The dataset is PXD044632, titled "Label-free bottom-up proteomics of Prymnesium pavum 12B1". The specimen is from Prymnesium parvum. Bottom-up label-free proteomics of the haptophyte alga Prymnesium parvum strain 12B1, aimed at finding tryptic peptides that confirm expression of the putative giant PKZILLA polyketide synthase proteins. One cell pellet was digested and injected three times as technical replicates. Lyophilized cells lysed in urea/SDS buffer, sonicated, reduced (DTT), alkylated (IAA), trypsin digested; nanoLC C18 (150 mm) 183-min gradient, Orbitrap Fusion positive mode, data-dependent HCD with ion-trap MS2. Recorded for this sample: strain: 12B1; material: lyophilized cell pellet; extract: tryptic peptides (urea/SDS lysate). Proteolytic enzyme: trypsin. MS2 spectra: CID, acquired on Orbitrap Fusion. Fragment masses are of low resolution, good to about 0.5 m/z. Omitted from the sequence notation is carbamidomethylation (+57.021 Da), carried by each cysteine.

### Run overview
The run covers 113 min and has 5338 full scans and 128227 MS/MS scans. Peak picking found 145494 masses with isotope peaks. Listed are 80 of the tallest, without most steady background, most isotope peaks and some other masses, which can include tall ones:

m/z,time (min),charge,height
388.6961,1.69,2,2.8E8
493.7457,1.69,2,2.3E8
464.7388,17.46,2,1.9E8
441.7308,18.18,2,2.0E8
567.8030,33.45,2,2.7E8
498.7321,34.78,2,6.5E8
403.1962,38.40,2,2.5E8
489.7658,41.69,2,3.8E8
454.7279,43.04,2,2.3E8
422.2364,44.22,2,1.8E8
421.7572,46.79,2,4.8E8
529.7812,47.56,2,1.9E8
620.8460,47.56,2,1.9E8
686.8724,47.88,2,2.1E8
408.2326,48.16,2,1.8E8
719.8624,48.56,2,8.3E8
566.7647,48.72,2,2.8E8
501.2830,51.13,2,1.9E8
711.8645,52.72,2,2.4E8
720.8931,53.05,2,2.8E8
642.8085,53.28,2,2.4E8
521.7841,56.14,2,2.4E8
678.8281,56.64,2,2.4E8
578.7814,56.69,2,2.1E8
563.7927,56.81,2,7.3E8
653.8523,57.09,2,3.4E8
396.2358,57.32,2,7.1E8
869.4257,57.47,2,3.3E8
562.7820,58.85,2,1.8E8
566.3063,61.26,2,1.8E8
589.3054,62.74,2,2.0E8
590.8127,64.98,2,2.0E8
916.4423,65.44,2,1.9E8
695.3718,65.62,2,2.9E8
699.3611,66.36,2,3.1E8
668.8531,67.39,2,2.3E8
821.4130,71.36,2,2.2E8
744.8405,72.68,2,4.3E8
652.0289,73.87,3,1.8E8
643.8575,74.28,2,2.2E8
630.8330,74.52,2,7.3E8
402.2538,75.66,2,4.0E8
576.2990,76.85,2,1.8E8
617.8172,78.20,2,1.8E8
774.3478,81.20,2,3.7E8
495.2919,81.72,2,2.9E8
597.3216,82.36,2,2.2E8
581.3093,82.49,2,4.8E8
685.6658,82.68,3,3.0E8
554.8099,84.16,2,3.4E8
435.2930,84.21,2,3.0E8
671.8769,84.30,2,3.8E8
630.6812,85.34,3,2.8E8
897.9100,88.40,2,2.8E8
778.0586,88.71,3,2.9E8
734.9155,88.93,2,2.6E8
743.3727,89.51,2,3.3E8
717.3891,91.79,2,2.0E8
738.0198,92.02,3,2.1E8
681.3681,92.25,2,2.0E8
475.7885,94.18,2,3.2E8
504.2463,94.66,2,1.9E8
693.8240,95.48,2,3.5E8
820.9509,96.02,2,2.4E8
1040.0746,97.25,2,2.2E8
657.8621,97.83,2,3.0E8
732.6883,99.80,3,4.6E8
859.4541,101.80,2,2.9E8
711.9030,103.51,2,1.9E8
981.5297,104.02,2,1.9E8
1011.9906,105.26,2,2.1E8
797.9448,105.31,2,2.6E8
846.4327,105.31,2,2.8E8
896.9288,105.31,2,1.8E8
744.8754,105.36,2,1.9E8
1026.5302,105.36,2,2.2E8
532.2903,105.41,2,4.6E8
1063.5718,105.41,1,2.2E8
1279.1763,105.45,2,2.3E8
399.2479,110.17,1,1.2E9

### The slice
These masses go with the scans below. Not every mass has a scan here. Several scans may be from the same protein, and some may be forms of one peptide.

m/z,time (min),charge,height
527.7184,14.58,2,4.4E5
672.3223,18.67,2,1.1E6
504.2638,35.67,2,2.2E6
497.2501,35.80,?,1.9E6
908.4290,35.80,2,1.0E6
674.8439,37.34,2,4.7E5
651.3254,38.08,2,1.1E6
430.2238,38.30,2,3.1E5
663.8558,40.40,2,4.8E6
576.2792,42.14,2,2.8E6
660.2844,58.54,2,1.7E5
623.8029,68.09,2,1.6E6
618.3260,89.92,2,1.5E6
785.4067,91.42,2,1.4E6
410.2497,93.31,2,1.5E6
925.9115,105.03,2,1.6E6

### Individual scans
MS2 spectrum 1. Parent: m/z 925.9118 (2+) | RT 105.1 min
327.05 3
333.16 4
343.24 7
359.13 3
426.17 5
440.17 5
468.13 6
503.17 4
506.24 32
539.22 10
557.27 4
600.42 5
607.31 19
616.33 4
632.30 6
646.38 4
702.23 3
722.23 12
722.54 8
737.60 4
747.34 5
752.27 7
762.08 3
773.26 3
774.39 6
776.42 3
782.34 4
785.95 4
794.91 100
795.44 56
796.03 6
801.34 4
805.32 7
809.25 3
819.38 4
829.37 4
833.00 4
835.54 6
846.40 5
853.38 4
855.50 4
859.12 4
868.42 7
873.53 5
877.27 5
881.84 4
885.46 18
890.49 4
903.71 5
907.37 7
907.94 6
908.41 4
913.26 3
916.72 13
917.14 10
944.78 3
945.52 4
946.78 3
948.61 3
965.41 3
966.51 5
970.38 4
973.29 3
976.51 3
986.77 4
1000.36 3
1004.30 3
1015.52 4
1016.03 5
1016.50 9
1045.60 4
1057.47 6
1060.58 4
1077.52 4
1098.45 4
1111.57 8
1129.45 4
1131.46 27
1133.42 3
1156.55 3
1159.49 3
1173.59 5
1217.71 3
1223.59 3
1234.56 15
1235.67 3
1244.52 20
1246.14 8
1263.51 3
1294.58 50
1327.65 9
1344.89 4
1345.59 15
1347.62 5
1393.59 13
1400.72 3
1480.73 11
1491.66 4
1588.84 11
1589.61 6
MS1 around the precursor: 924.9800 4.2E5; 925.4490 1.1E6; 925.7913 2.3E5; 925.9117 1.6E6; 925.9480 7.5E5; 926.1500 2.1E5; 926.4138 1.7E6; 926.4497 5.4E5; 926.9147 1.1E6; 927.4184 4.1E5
Sequences that fit: {"IDAASVYDMYDTPFSR": "99%"}
From: Heterokaryon incompatibility domain-containing protein (AB1Y20_018942, A0AB34JPV5)
Identified fragments: 1294.58 [y10] | 506.24 [y4] | 1131.46 [y9] | 1244.52 [b11] | 607.31 [y5] | 885.46 [y7] | 1345.59 [b12] | 1393.59 [y11] | 916.72 [prec-H2O++] | 722.23 [y6] | 1480.73 [y12] | 539.22 [b6-H2O] | 1016.50 [y8] | 1327.65 [b12-H2O] | 1111.57 [b10-H2O] | 868.42 [y7-NH3] | 343.24 [a4] | 835.54 [b8] | 966.51 [b9] | 440.17 [b5-H2O] | 557.27 [b6] | 1129.45 [b10]

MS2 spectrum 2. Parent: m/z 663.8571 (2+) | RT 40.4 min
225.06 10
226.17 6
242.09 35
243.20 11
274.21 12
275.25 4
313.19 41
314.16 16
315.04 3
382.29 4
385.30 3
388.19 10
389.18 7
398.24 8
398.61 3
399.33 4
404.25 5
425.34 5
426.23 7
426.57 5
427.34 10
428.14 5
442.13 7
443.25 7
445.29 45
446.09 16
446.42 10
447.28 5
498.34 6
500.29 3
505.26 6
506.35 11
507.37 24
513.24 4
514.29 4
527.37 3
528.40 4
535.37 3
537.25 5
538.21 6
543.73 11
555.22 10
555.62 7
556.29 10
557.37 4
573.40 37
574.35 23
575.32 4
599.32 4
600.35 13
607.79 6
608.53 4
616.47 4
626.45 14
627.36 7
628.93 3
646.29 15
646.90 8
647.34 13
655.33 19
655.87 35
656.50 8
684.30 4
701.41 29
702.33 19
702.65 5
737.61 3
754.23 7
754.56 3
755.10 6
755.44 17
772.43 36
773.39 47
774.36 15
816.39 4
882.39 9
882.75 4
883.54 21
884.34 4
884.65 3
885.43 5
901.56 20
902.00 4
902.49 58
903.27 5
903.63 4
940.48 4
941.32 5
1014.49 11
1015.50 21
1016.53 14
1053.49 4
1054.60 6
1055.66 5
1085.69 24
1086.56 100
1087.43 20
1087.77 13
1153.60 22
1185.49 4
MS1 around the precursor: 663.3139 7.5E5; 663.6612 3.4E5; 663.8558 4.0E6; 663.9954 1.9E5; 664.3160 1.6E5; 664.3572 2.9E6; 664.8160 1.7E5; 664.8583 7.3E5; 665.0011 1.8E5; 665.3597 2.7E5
Sequences that fit: {"IQALEAQQGNVR": "99%"}
From: K Homology domain-containing protein (AB1Y20_013767, A0AB34IGE5)
Identified fragments: 445.29 [y4] | 313.19 [b3] | 573.40 [y5] | 772.43 [y7] | 242.09 [b2] | 701.41 [y6] | 1085.69 [y10] | 901.56 [y8] | 755.44 [y7-NH3] | 626.45 [b6] | 274.21 [y2] | 1014.49 [y9] | 556.29 [y5-NH3] | 427.34 [y4-H2O] | 388.19 [y3] | 882.39 [b8] | 398.24 [a4] | 426.23 [b4] | 627.36 [b6 isotope] | 537.25 [b5-H2O] | 1053.49 [b10] | 557.37 [y5-NH3 isotope] | 527.37 [a5]

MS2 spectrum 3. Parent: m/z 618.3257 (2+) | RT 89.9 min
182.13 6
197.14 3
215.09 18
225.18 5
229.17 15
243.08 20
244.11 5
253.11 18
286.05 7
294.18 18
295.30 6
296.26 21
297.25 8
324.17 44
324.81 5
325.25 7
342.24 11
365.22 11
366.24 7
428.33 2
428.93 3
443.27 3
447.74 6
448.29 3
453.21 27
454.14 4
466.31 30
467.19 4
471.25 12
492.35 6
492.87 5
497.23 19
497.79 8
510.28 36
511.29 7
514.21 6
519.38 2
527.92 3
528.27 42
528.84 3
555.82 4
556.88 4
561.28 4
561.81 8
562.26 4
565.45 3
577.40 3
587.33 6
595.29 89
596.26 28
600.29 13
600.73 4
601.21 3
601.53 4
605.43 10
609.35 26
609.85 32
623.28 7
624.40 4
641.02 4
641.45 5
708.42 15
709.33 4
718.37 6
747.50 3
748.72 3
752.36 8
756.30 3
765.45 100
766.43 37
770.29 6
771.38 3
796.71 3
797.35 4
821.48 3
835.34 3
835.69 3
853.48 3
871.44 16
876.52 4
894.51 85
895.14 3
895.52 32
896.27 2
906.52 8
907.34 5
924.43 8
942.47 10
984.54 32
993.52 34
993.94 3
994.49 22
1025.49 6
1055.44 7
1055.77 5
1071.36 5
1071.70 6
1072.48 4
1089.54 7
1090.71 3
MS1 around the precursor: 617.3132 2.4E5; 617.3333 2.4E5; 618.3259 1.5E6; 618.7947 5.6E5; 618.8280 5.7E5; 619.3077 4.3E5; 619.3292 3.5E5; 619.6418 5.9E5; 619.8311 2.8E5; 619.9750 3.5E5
Sequences that fit: {"ELVEGLETAFK": "99%"}
From: Alpha,alpha-trehalose-phosphate synthase (UDP-forming) (AB1Y20_012486, A0AB34IKU1)
Identified fragments: 765.45 [y7] | 595.29 [y5] | 894.51 [y8] | 324.17 [b3-H2O] | 528.27 [b5] | 766.43 [y7 isotope] | 510.28 [b5-H2O] | 993.52 [y9] | 466.31 [y4] | 596.26 [y5 isotope] | 453.21 [b4-H2O] | 609.35 [prec-H2O++] | 243.08 [b2] | 497.23 [y9++] | 215.09 [a2] | 294.18 [y2] | 871.44 [b8] | 708.42 [y6] | 471.25 [b4] | 365.22 [y3] | 342.24 [b3] | 942.47 [b9] | 752.36 [b7-H2O] | 924.43 [b9-H2O] | 623.28 [b6-H2O] | 511.29 [b5-H2O isotope] | 641.45 [b6] | 225.18 [b2-H2O] | 876.52 [y8-H2O] | 709.33 [y6 isotope] | 454.14 [b4-H2O isotope] | 624.40 [b6-H2O isotope] | 467.19 [y4 isotope] | 443.27 [a4] | 747.50 [y7-H2O] | 448.29 [y4-H2O] | 577.40 [y5-H2O] | 853.48 [b8-H2O]

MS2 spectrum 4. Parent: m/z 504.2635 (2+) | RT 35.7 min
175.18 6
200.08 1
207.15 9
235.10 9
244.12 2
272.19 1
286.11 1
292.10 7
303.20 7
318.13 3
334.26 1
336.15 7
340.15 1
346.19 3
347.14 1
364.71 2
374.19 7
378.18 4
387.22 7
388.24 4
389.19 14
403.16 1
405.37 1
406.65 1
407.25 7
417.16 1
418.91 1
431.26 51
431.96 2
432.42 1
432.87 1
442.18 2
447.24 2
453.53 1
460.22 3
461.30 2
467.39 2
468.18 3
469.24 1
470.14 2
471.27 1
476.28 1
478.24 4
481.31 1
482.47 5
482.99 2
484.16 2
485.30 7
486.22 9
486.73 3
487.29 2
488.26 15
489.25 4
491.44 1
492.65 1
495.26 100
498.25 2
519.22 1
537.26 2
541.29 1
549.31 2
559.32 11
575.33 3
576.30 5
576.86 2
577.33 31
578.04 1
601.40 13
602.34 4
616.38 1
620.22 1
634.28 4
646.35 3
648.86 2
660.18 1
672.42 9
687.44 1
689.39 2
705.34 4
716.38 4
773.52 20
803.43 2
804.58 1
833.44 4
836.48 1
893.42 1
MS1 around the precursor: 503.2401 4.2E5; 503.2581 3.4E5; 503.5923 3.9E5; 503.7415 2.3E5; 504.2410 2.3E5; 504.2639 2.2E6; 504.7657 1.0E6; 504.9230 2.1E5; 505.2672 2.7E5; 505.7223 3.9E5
Sequences that fit: {"SFTAVAGAQR": "99%"}
From: Heterokaryon incompatibility domain-containing protein (AB1Y20_018942, A0AB34JPV5)
Identified fragments: 495.26 [prec-H2O++] | 431.26 [y4] | 577.33 [b6] | 773.52 [y8] | 488.26 [b5-H2O] | 389.19 [b4-H2O] | 601.40 [y6] | 559.32 [b6-H2O] | 672.42 [y7] | 207.15 [a2] | 235.10 [b2] | 336.15 [b3] | 387.22 [y8++] | 407.25 [b4] | 303.20 [y2] | 374.19 [y3] | 485.30 [y5-NH3] | 175.18 [y1] | 833.44 [b9] | 634.28 [b7] | 489.25 [b5-H2O isotope] | 705.34 [b8] | 602.34 [y6 isotope] | 318.13 [b3-H2O] | 549.31 [a6]

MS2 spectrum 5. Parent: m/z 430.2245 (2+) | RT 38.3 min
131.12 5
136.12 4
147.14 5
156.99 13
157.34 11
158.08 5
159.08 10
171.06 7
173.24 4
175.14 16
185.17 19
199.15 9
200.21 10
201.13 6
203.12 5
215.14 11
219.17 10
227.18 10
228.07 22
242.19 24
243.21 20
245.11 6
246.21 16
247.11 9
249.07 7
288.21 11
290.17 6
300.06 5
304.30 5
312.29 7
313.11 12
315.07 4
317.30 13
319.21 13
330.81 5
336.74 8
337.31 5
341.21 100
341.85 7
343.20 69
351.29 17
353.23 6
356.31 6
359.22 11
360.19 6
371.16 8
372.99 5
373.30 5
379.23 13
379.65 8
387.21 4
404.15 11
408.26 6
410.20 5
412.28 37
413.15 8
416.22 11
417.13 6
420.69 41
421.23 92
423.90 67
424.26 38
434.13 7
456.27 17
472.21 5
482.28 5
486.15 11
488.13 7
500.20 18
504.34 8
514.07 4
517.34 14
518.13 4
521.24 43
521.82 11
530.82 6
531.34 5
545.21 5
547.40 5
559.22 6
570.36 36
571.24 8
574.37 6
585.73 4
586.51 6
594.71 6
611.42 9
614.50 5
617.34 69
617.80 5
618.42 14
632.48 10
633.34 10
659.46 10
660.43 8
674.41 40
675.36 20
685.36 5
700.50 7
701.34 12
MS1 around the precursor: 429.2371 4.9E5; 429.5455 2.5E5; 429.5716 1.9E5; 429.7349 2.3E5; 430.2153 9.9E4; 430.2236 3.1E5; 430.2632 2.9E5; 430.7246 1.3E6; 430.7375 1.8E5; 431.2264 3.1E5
Sequences that fit: {"TGMNLPAR": "99%"}
From: Alpha,alpha-trehalose-phosphate synthase (UDP-forming) (AB1Y20_012486, A0AB34IKU1)
Identified fragments: 421.23 [prec-H2O++] | 343.20 [y3] | 570.36 [y5] | 500.20 [b5-NH3] | 351.29 [y6++] | 456.27 [y4] | 175.14 [y1] | 246.21 [y2] | 517.34 [b5] | 701.34 [y6] | 404.15 [b4] | 159.08 [b2] | 571.24 [y5 isotope] | 290.17 [b3] | 685.36 [b7] | 131.12 [a2] | 387.21 [b4-NH3]

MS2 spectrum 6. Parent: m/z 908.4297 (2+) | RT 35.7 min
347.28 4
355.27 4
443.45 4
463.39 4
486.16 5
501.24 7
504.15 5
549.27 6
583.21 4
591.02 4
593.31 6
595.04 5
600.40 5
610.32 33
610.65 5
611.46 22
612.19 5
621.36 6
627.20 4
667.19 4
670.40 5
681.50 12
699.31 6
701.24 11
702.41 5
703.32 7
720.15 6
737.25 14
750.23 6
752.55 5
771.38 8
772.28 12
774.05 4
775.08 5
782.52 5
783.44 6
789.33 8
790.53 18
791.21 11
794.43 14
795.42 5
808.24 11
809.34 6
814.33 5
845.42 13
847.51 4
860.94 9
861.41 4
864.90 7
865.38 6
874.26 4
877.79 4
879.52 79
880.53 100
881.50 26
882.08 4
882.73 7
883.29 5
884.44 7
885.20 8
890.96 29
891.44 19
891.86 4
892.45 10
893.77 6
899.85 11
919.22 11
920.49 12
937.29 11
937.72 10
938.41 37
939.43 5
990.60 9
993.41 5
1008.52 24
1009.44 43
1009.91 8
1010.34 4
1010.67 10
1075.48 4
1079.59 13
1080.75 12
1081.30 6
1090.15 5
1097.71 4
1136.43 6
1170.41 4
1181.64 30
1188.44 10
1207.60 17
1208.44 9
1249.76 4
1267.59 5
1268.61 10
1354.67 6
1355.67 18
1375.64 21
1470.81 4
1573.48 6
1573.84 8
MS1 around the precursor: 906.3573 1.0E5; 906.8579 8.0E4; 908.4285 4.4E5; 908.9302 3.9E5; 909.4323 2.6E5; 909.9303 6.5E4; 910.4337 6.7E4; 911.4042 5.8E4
Sequences that fit: {"SSATDSSTAEPTAPAPTPK": "99%"}
From: Alpha,alpha-trehalose-phosphate synthase (UDP-forming) (AB1Y20_012486, A0AB34IKU1)
Identified fragments: 879.52 [y9] | 610.32 [y6] | 1008.52 [y10] | 737.25 [b8] | 1079.59 [y11] | 681.50 [y7] | 808.24 [b9] | 937.29 [b10] | 1188.44 [b13-H2O] | 990.60 [y10-H2O] | 864.90 [y18++] | 1354.67 [y14] | 549.27 [b6] | 809.34 [b9 isotope] | 593.31 [y6-NH3] | 782.52 [y8] | 1267.59 [y13] | 861.41 [y9-H2O] | 347.28 [b4]

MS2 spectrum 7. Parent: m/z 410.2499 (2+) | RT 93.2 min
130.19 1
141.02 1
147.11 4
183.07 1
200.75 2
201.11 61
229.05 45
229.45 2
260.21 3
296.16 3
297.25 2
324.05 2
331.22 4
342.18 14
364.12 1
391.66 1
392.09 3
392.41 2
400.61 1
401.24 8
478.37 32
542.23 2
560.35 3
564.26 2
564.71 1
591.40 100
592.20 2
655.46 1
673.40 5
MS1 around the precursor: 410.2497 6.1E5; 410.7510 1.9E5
Sequences that fit: {"DLLFAIK": "99%"}
From: Heterokaryon incompatibility domain-containing protein (AB1Y20_018942, A0AB34JPV5)
Identified fragments: 591.40 [y5] | 201.11 [a2] | 229.05 [b2] | 478.37 [y4] | 342.18 [b3] | 401.24 [prec-H2O++] | 673.40 [b6] | 331.22 [y3] | 147.11 [y1] | 560.35 [b5] | 260.21 [y2] | 296.16 [y5++]

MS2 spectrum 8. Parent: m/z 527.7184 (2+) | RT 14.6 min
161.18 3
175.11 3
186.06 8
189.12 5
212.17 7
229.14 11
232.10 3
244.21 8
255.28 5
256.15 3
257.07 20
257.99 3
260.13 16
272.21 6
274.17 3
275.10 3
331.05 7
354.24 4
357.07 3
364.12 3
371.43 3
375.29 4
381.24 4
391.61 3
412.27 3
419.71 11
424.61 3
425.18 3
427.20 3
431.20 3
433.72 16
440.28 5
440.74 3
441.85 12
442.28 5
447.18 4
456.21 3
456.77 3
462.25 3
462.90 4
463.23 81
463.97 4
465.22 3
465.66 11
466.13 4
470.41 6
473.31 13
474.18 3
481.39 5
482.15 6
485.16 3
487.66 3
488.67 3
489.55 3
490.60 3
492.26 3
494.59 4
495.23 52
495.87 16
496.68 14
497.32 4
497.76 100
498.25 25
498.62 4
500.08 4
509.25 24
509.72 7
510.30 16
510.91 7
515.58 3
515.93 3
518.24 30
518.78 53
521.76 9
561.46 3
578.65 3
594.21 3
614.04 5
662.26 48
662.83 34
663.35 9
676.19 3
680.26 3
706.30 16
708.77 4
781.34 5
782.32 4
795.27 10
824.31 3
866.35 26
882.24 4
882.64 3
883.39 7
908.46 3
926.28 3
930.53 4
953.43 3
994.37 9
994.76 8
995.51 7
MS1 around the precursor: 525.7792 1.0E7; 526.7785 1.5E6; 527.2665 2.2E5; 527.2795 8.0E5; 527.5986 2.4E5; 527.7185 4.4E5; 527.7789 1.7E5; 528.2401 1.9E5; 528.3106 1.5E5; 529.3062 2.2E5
Sequences that fit: {"TSCTDDDLK": "98%"}
From: Heterokaryon incompatibility domain-containing protein (AB1Y20_018942, A0AB34JPV5)
Identified fragments: 518.78 [prec-H2O++] | 662.26 [b6-H2O] | 866.35 [y7] | 433.72 [y7++] | 706.30 [y6] | 260.13 [y2] | 473.31 [y4-NH3] | 795.27 [b7] | 331.05 [b3-H2O] | 189.12 [b2] | 375.29 [y3] | 953.43 [y8] | 474.18 [y4-NH3 isotope] | 908.46 [b8] | 680.26 [b6]

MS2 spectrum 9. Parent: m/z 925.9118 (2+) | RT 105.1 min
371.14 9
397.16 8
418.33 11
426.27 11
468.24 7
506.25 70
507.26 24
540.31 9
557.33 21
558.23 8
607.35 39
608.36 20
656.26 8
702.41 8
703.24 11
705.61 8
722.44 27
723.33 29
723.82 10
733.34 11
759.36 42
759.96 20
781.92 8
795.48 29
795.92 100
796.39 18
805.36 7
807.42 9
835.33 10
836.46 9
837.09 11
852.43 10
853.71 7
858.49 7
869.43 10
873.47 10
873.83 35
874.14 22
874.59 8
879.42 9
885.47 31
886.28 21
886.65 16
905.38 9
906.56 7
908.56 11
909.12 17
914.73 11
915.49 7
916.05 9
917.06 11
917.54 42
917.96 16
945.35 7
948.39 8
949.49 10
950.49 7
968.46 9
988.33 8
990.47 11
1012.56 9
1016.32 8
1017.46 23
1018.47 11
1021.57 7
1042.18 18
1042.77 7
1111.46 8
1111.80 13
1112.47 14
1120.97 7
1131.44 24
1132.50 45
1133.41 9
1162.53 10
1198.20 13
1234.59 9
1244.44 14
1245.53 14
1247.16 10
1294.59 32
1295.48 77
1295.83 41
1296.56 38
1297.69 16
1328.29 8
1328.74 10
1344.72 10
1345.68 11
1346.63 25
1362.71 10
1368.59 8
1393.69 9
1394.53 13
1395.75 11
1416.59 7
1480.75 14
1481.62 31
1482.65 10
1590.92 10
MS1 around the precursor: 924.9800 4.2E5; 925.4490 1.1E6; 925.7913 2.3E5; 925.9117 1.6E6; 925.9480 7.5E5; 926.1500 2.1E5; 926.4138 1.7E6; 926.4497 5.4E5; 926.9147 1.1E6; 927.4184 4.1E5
Same precursor as scan 1 and at about the same time. The peaks in common include scan 1's y4, y5, y6, y7, y9, y10, y11 and y12.
Sequences that fit: {"IDAASVYDMYDTPFSR": "99%"}
From: Heterokaryon incompatibility domain-containing protein (AB1Y20_018942, A0AB34JPV5)
Identified fragments: 506.25 [y4] | 607.35 [y5] | 1294.59 [y10] | 885.47 [y7] | 722.44 [y6] | 507.26 [y4 isotope] | 1131.44 [y9] | 886.28 [y7 isotope] | 557.33 [b6] | 608.36 [y5 isotope] | 1244.44 [b11] | 1480.75 [y12] | 1345.68 [b12] | 917.06 [prec-H2O++] | 869.43 [y15++] | 835.33 [b8] | 807.42 [a8] | 1393.69 [y11] | 371.14 [b4] | 702.41 [b7-H2O] | 948.39 [b9-H2O] | 558.23 [b6 isotope] | 1111.46 [b10-H2O]

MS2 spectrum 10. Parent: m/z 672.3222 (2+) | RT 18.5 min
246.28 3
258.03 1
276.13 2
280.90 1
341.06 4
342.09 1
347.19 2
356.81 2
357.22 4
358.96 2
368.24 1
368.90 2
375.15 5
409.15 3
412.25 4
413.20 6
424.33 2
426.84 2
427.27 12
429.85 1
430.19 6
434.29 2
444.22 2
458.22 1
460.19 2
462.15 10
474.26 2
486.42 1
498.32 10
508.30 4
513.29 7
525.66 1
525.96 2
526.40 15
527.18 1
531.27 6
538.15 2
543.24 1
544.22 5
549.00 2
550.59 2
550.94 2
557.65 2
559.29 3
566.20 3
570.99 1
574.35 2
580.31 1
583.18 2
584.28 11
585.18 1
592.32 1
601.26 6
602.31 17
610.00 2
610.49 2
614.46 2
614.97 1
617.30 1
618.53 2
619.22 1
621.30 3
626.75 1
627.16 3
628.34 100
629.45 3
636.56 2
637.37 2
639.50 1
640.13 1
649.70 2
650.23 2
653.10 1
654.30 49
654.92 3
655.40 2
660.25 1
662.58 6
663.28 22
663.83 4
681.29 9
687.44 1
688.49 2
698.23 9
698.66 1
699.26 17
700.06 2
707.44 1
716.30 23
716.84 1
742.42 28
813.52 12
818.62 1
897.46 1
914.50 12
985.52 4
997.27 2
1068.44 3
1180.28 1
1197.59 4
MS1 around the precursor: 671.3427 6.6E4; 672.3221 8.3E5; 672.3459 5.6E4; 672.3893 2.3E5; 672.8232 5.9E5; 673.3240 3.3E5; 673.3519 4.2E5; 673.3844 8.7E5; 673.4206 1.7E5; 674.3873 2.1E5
Sequences that fit: {"AASEATANPPSAEK": "99%"}
From: Heterokaryon incompatibility domain-containing protein (AB1Y20_018942, A0AB34JPV5)
Identified fragments: 628.34 [y6] | 742.42 [y7] | 716.30 [b8] | 663.28 [prec-H2O++] | 699.26 [b8-NH3] | 602.31 [b7] | 813.52 [y8] | 914.50 [y9] | 584.28 [b7-H2O] | 698.23 [b8-H2O] | 413.20 [b5-NH3] | 430.19 [b5] | 985.52 [y10] | 1197.59 [b13] | 412.25 [b5-H2O] | 1068.44 [b12] | 629.45 [y6 isotope] | 574.35 [a7] | 276.13 [y2] | 700.06 [b8-NH3 isotope] | 585.18 [b7-H2O isotope]

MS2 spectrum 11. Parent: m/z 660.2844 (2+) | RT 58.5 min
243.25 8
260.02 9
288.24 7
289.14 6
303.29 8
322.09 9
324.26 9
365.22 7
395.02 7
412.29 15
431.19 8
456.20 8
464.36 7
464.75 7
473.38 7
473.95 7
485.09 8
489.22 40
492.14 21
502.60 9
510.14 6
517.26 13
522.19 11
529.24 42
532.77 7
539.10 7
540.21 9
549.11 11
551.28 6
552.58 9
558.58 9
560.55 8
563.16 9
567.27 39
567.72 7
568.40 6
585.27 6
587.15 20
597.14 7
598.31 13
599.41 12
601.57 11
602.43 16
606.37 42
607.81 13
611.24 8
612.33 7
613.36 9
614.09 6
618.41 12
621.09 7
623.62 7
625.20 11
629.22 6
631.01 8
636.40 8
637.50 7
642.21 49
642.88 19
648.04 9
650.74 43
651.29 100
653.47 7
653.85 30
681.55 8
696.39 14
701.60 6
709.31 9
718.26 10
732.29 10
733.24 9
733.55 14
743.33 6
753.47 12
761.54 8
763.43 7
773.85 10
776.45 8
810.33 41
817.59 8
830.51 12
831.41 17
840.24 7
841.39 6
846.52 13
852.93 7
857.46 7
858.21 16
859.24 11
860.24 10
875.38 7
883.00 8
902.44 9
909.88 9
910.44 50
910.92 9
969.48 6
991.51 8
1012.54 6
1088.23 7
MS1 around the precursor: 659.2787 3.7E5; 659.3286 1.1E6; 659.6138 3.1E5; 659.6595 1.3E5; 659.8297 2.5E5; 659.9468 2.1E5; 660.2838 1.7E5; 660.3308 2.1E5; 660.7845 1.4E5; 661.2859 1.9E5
Sequences that fit: {"EGPPEGFGMDQR": "99%"}
From: K Homology domain-containing protein (AB1Y20_013767, A0AB34IGE5)
Identified fragments: 651.29 [prec-H2O++] | 606.37 [y5] | 810.33 [y7] | 567.27 [b6] | 492.14 [b5-H2O] | 696.39 [b7-H2O] | 753.47 [y6 or b8-H2O] | 549.11 [y4 or b6-H2O] | 902.44 [b9] | 303.29 [y2] | 743.33 [a8]

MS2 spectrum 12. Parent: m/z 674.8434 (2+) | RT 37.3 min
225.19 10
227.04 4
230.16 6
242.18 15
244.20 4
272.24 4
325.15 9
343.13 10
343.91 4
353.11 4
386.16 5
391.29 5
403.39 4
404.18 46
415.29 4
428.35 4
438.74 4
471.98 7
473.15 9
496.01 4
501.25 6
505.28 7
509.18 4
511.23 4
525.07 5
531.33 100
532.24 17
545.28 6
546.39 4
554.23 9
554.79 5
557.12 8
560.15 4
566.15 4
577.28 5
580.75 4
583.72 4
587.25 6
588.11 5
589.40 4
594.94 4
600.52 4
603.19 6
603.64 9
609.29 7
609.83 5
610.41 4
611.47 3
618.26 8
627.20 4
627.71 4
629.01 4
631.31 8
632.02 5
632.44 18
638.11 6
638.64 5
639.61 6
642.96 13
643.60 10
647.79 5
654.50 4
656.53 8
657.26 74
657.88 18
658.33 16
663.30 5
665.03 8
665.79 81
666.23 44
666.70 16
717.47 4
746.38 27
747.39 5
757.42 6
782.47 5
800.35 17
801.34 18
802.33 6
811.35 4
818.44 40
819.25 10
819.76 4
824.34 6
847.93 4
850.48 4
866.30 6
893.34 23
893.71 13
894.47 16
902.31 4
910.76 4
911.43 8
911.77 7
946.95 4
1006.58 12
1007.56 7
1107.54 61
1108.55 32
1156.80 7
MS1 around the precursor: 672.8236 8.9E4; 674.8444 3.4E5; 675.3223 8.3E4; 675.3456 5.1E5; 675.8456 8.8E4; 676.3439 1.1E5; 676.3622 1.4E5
Sequences that fit: {"IQTLM(+15.99)NTPGTTR": "99%"}
From: K Homology domain-containing protein (AB1Y20_013767, A0AB34IGE5)
Identified fragments: 531.33 [y5] | 665.79 [prec-H2O++] | 1107.54 [y10] | 818.44 [b7] | 1108.55 [y10 isotope] | 746.38 [y7] | 893.34 [y8] | 632.44 [y6] | 801.34 [b7-NH3] | 532.24 [y5 isotope] | 800.35 [b7-H2O] | 242.18 [b2] | 1006.58 [y9] | 343.13 [b3] | 819.25 [b7 isotope] | 225.19 [b2-NH3] | 554.23 [y10++] | 325.15 [b3-H2O] | 1007.56 [y9 isotope] | 802.33 [b7-NH3 isotope] | 747.39 [y7 isotope] | 428.35 [a4] | 717.47 [b6]

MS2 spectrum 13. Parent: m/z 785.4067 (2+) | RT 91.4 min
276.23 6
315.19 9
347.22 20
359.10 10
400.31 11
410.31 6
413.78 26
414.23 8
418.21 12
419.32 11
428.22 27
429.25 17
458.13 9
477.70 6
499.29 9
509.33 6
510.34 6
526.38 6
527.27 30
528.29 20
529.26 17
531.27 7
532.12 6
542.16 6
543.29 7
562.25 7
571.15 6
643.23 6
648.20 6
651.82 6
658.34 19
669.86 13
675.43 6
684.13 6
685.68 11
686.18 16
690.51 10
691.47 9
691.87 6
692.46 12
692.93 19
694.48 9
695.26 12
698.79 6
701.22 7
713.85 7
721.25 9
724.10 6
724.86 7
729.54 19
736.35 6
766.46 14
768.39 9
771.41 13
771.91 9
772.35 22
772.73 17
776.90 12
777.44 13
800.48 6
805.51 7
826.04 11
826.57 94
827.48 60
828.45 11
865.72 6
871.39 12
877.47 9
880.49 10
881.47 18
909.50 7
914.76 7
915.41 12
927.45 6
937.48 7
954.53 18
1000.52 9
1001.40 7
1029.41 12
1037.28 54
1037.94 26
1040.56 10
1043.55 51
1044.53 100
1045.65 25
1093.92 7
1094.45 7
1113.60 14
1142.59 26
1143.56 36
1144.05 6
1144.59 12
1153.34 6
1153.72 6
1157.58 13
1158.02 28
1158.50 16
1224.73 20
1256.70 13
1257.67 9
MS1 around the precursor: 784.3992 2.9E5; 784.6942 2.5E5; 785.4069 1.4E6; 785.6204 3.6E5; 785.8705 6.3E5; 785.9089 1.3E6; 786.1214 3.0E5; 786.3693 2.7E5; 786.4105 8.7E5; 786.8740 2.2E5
Sequences that fit: {"VSQLVYDAYLAAEK": "90%"}
From: Heterokaryon incompatibility domain-containing protein (AB1Y20_018942, A0AB34JPV5)
Identified fragments: 1043.55 [y9] | 527.27 [b5] | 428.22 [b4] | 1142.59 [y10] | 347.22 [y3] | 692.46 [y12++] | 418.21 [y4] | 400.31 [a4] | 880.49 [y8] | 690.51 [b6] | 694.48 [y6] | 499.29 [a5] | 315.19 [b3] | 805.51 [b7] | 531.27 [y5] | 509.33 [b5-H2O] | 410.31 [b4-H2O] | 276.23 [y2]

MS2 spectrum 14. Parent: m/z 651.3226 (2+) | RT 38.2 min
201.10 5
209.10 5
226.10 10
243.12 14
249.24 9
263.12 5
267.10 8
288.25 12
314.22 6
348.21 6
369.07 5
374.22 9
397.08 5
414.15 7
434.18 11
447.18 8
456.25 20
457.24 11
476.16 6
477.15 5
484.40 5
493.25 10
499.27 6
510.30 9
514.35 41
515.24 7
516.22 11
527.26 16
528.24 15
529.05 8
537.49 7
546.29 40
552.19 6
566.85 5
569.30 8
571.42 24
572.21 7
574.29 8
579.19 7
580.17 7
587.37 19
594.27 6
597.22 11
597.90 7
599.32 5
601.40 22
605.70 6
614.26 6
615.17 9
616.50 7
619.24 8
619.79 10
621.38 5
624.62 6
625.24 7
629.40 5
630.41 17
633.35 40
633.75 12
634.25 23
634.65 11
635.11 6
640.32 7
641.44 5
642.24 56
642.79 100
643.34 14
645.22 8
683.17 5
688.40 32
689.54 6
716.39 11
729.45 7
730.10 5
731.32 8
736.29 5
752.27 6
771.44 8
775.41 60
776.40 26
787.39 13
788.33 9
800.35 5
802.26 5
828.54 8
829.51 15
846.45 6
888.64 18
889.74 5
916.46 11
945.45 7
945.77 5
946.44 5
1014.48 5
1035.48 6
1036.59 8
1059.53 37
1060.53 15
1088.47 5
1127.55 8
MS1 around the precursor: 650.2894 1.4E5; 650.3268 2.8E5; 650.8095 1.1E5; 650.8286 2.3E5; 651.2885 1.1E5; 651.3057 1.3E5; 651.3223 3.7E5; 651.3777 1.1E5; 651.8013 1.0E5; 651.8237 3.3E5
Sequences that fit: {"NQNGLSSSPEIR": "99%"}
From: Alpha,alpha-trehalose-phosphate synthase (UDP-forming) (AB1Y20_012486, A0AB34IKU1)
Identified fragments: 642.79 [prec-H2O++] | 775.41 [y7] | 514.35 [y4] | 1059.53 [y10] | 688.40 [y6] | 776.40 [y7 isotope] | 601.40 [y5] | 888.64 [y8] | 527.26 [b5] | 1060.53 [y10 isotope] | 243.12 [b2] | 288.25 [y2] | 597.22 [b6-NH3] | 226.10 [b2-NH3] | 510.30 [b5-NH3] | 1127.55 [b11] | 771.44 [b8-NH3] | 414.15 [b4] | 515.24 [y4 isotope] | 945.45 [y9] | 499.27 [a5] | 689.54 [y6 isotope] | 614.26 [b6] | 1014.48 [b10] | 889.74 [y8 isotope]

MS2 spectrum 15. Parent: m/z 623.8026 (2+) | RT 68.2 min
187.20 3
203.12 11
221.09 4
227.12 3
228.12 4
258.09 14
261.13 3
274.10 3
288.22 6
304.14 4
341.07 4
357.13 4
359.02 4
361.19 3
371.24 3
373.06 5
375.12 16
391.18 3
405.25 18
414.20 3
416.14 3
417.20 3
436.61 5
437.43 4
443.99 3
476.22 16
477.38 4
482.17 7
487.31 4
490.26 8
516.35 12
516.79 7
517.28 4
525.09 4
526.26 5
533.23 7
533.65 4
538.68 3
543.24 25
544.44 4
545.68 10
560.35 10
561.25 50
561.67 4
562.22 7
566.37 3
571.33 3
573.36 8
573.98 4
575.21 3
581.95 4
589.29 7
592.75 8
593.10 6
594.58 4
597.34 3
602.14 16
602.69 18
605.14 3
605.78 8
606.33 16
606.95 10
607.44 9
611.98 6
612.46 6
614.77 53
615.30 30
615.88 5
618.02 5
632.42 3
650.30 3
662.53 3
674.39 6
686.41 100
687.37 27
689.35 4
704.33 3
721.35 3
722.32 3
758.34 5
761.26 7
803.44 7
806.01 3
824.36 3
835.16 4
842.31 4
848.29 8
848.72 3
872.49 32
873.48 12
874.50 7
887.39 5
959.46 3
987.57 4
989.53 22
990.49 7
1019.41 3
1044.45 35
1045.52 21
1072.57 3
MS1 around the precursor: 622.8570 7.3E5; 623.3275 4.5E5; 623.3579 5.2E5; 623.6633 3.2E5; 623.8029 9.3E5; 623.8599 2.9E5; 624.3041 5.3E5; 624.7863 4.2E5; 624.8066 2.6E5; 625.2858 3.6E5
Sequences that fit: {"TTGDWPLATER": "99%"}
From: K Homology domain-containing protein (AB1Y20_013767, A0AB34IGE5)
Identified fragments: 686.41 [y6] | 614.77 [prec-H2O++] | 561.25 [b5] | 1044.45 [y9] | 872.49 [y7] | 687.37 [y6 isotope] | 543.24 [b5-H2O] | 1045.52 [y9 isotope] | 405.25 [y3] | 375.12 [b4] | 476.22 [y4] | 873.48 [y7 isotope] | 203.12 [b2] | 573.36 [y10++] | 589.29 [y5] | 357.13 [b4-H2O] | 304.14 [y2] | 477.38 [y4 isotope] | 987.57 [y8] | 824.36 [b8-H2O] | 1072.57 [b10] | 571.33 [y5-H2O]

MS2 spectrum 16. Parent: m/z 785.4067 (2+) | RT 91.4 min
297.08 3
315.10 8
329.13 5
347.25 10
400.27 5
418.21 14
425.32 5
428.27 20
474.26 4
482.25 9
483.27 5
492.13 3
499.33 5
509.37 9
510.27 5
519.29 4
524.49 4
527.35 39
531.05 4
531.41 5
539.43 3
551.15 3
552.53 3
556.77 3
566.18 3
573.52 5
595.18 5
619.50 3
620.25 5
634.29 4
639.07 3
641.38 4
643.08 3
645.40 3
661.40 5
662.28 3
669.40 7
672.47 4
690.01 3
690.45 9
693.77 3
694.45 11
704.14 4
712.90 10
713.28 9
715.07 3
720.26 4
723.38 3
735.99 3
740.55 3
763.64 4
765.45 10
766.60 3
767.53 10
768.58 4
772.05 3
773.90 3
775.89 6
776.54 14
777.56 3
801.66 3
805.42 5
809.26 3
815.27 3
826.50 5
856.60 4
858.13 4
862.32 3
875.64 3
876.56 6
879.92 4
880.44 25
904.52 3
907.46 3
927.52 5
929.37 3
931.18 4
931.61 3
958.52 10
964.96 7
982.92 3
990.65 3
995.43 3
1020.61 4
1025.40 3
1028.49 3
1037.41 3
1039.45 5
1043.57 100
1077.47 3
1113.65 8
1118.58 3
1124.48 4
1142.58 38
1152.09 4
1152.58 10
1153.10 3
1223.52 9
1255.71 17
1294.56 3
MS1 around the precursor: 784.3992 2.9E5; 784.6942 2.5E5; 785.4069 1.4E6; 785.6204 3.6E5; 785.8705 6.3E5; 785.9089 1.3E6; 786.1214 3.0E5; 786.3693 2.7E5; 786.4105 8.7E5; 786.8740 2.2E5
Same precursor as scan 13 and at about the same time. Shared peaks include scan 13's b7, y3, y4, y5, y6, y8, y9 and y10.
Sequences that fit: {"VSQLVYDAYLAAEK": "99%"}
From: Heterokaryon incompatibility domain-containing protein (AB1Y20_018942, A0AB34JPV5)
Identified fragments: 1043.57 [y9] | 527.35 [b5] | 1142.58 [y10] | 880.44 [y8] | 428.27 [b4] | 1255.71 [y11] | 418.21 [y4] | 776.54 [prec-H2O++] | 694.45 [y6] | 1152.58 [b10] | 347.25 [y3] | 765.45 [y7] | 509.37 [b5-H2O] | 690.45 [b6] | 1223.52 [b11] | 315.10 [b3] | 876.56 [b8] | 531.41 [y5] | 805.42 [b7] | 499.33 [a5] | 1039.45 [b9] | 672.47 [b6-H2O] | 766.60 [y7 isotope] | 297.08 [b3-H2O]

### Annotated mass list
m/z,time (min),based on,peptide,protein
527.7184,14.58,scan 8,TSCTDDDLK,Heterokaryon incompatibility domain-containing protein (A0AB34JPV5)
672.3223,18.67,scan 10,AASEATANPPSAEK,Heterokaryon incompatibility domain-containing protein (A0AB34JPV5)
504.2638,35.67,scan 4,SFTAVAGAQR,Heterokaryon incompatibility domain-containing protein (A0AB34JPV5)
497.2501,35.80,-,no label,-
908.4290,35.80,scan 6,SSATDSSTAEPTAPAPTPK,"Alpha,alpha-trehalose-phosphate synthase (UDP-forming) (A0AB34IKU1)"
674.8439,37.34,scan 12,IQTLM(+15.99)NTPGTTR,K Homology domain-containing protein (A0AB34IGE5)
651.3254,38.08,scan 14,NQNGLSSSPEIR,"Alpha,alpha-trehalose-phosphate synthase (UDP-forming) (A0AB34IKU1)"
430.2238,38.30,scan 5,TGMNLPAR,"Alpha,alpha-trehalose-phosphate synthase (UDP-forming) (A0AB34IKU1)"
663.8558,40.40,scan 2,IQALEAQQGNVR,K Homology domain-containing protein (A0AB34IGE5)
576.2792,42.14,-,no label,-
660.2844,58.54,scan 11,EGPPEGFGMDQR,K Homology domain-containing protein (A0AB34IGE5)
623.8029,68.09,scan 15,TTGDWPLATER,K Homology domain-containing protein (A0AB34IGE5)
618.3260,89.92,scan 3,ELVEGLETAFK,"Alpha,alpha-trehalose-phosphate synthase (UDP-forming) (A0AB34IKU1)"
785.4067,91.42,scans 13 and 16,VSQLVYDAYLAAEK,Heterokaryon incompatibility domain-containing protein (A0AB34JPV5)
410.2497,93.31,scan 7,DLLFAIK,Heterokaryon incompatibility domain-containing protein (A0AB34JPV5)
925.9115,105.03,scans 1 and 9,IDAASVYDMYDTPFSR,Heterokaryon incompatibility domain-containing protein (A0AB34JPV5)

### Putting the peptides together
- Scans 1, 4, 7, 8, 9, 10, 13 and 16: 6 peptides of Heterokaryon incompatibility domain-containing protein (AB1Y20_018942, A0AB34JPV5). These scans cover residues 383-398, 431-458, 510-516, 762-771 and 862-870 of its 980 residues.
- Scans 2, 11, 12 and 15: 4 peptides of K Homology domain-containing protein (AB1Y20_013767, A0AB34IGE5). These scans cover residues 21-32, 161-172, 447-457 and 511-522 of its 572 residues.
- Scans 3, 5, 6 and 14: 4 peptides of Alpha,alpha-trehalose-phosphate synthase (UDP-forming) (AB1Y20_012486, A0AB34IKU1). These scans cover residues 280-298, 378-385, 669-680 and 776-786 of its 1130 residues.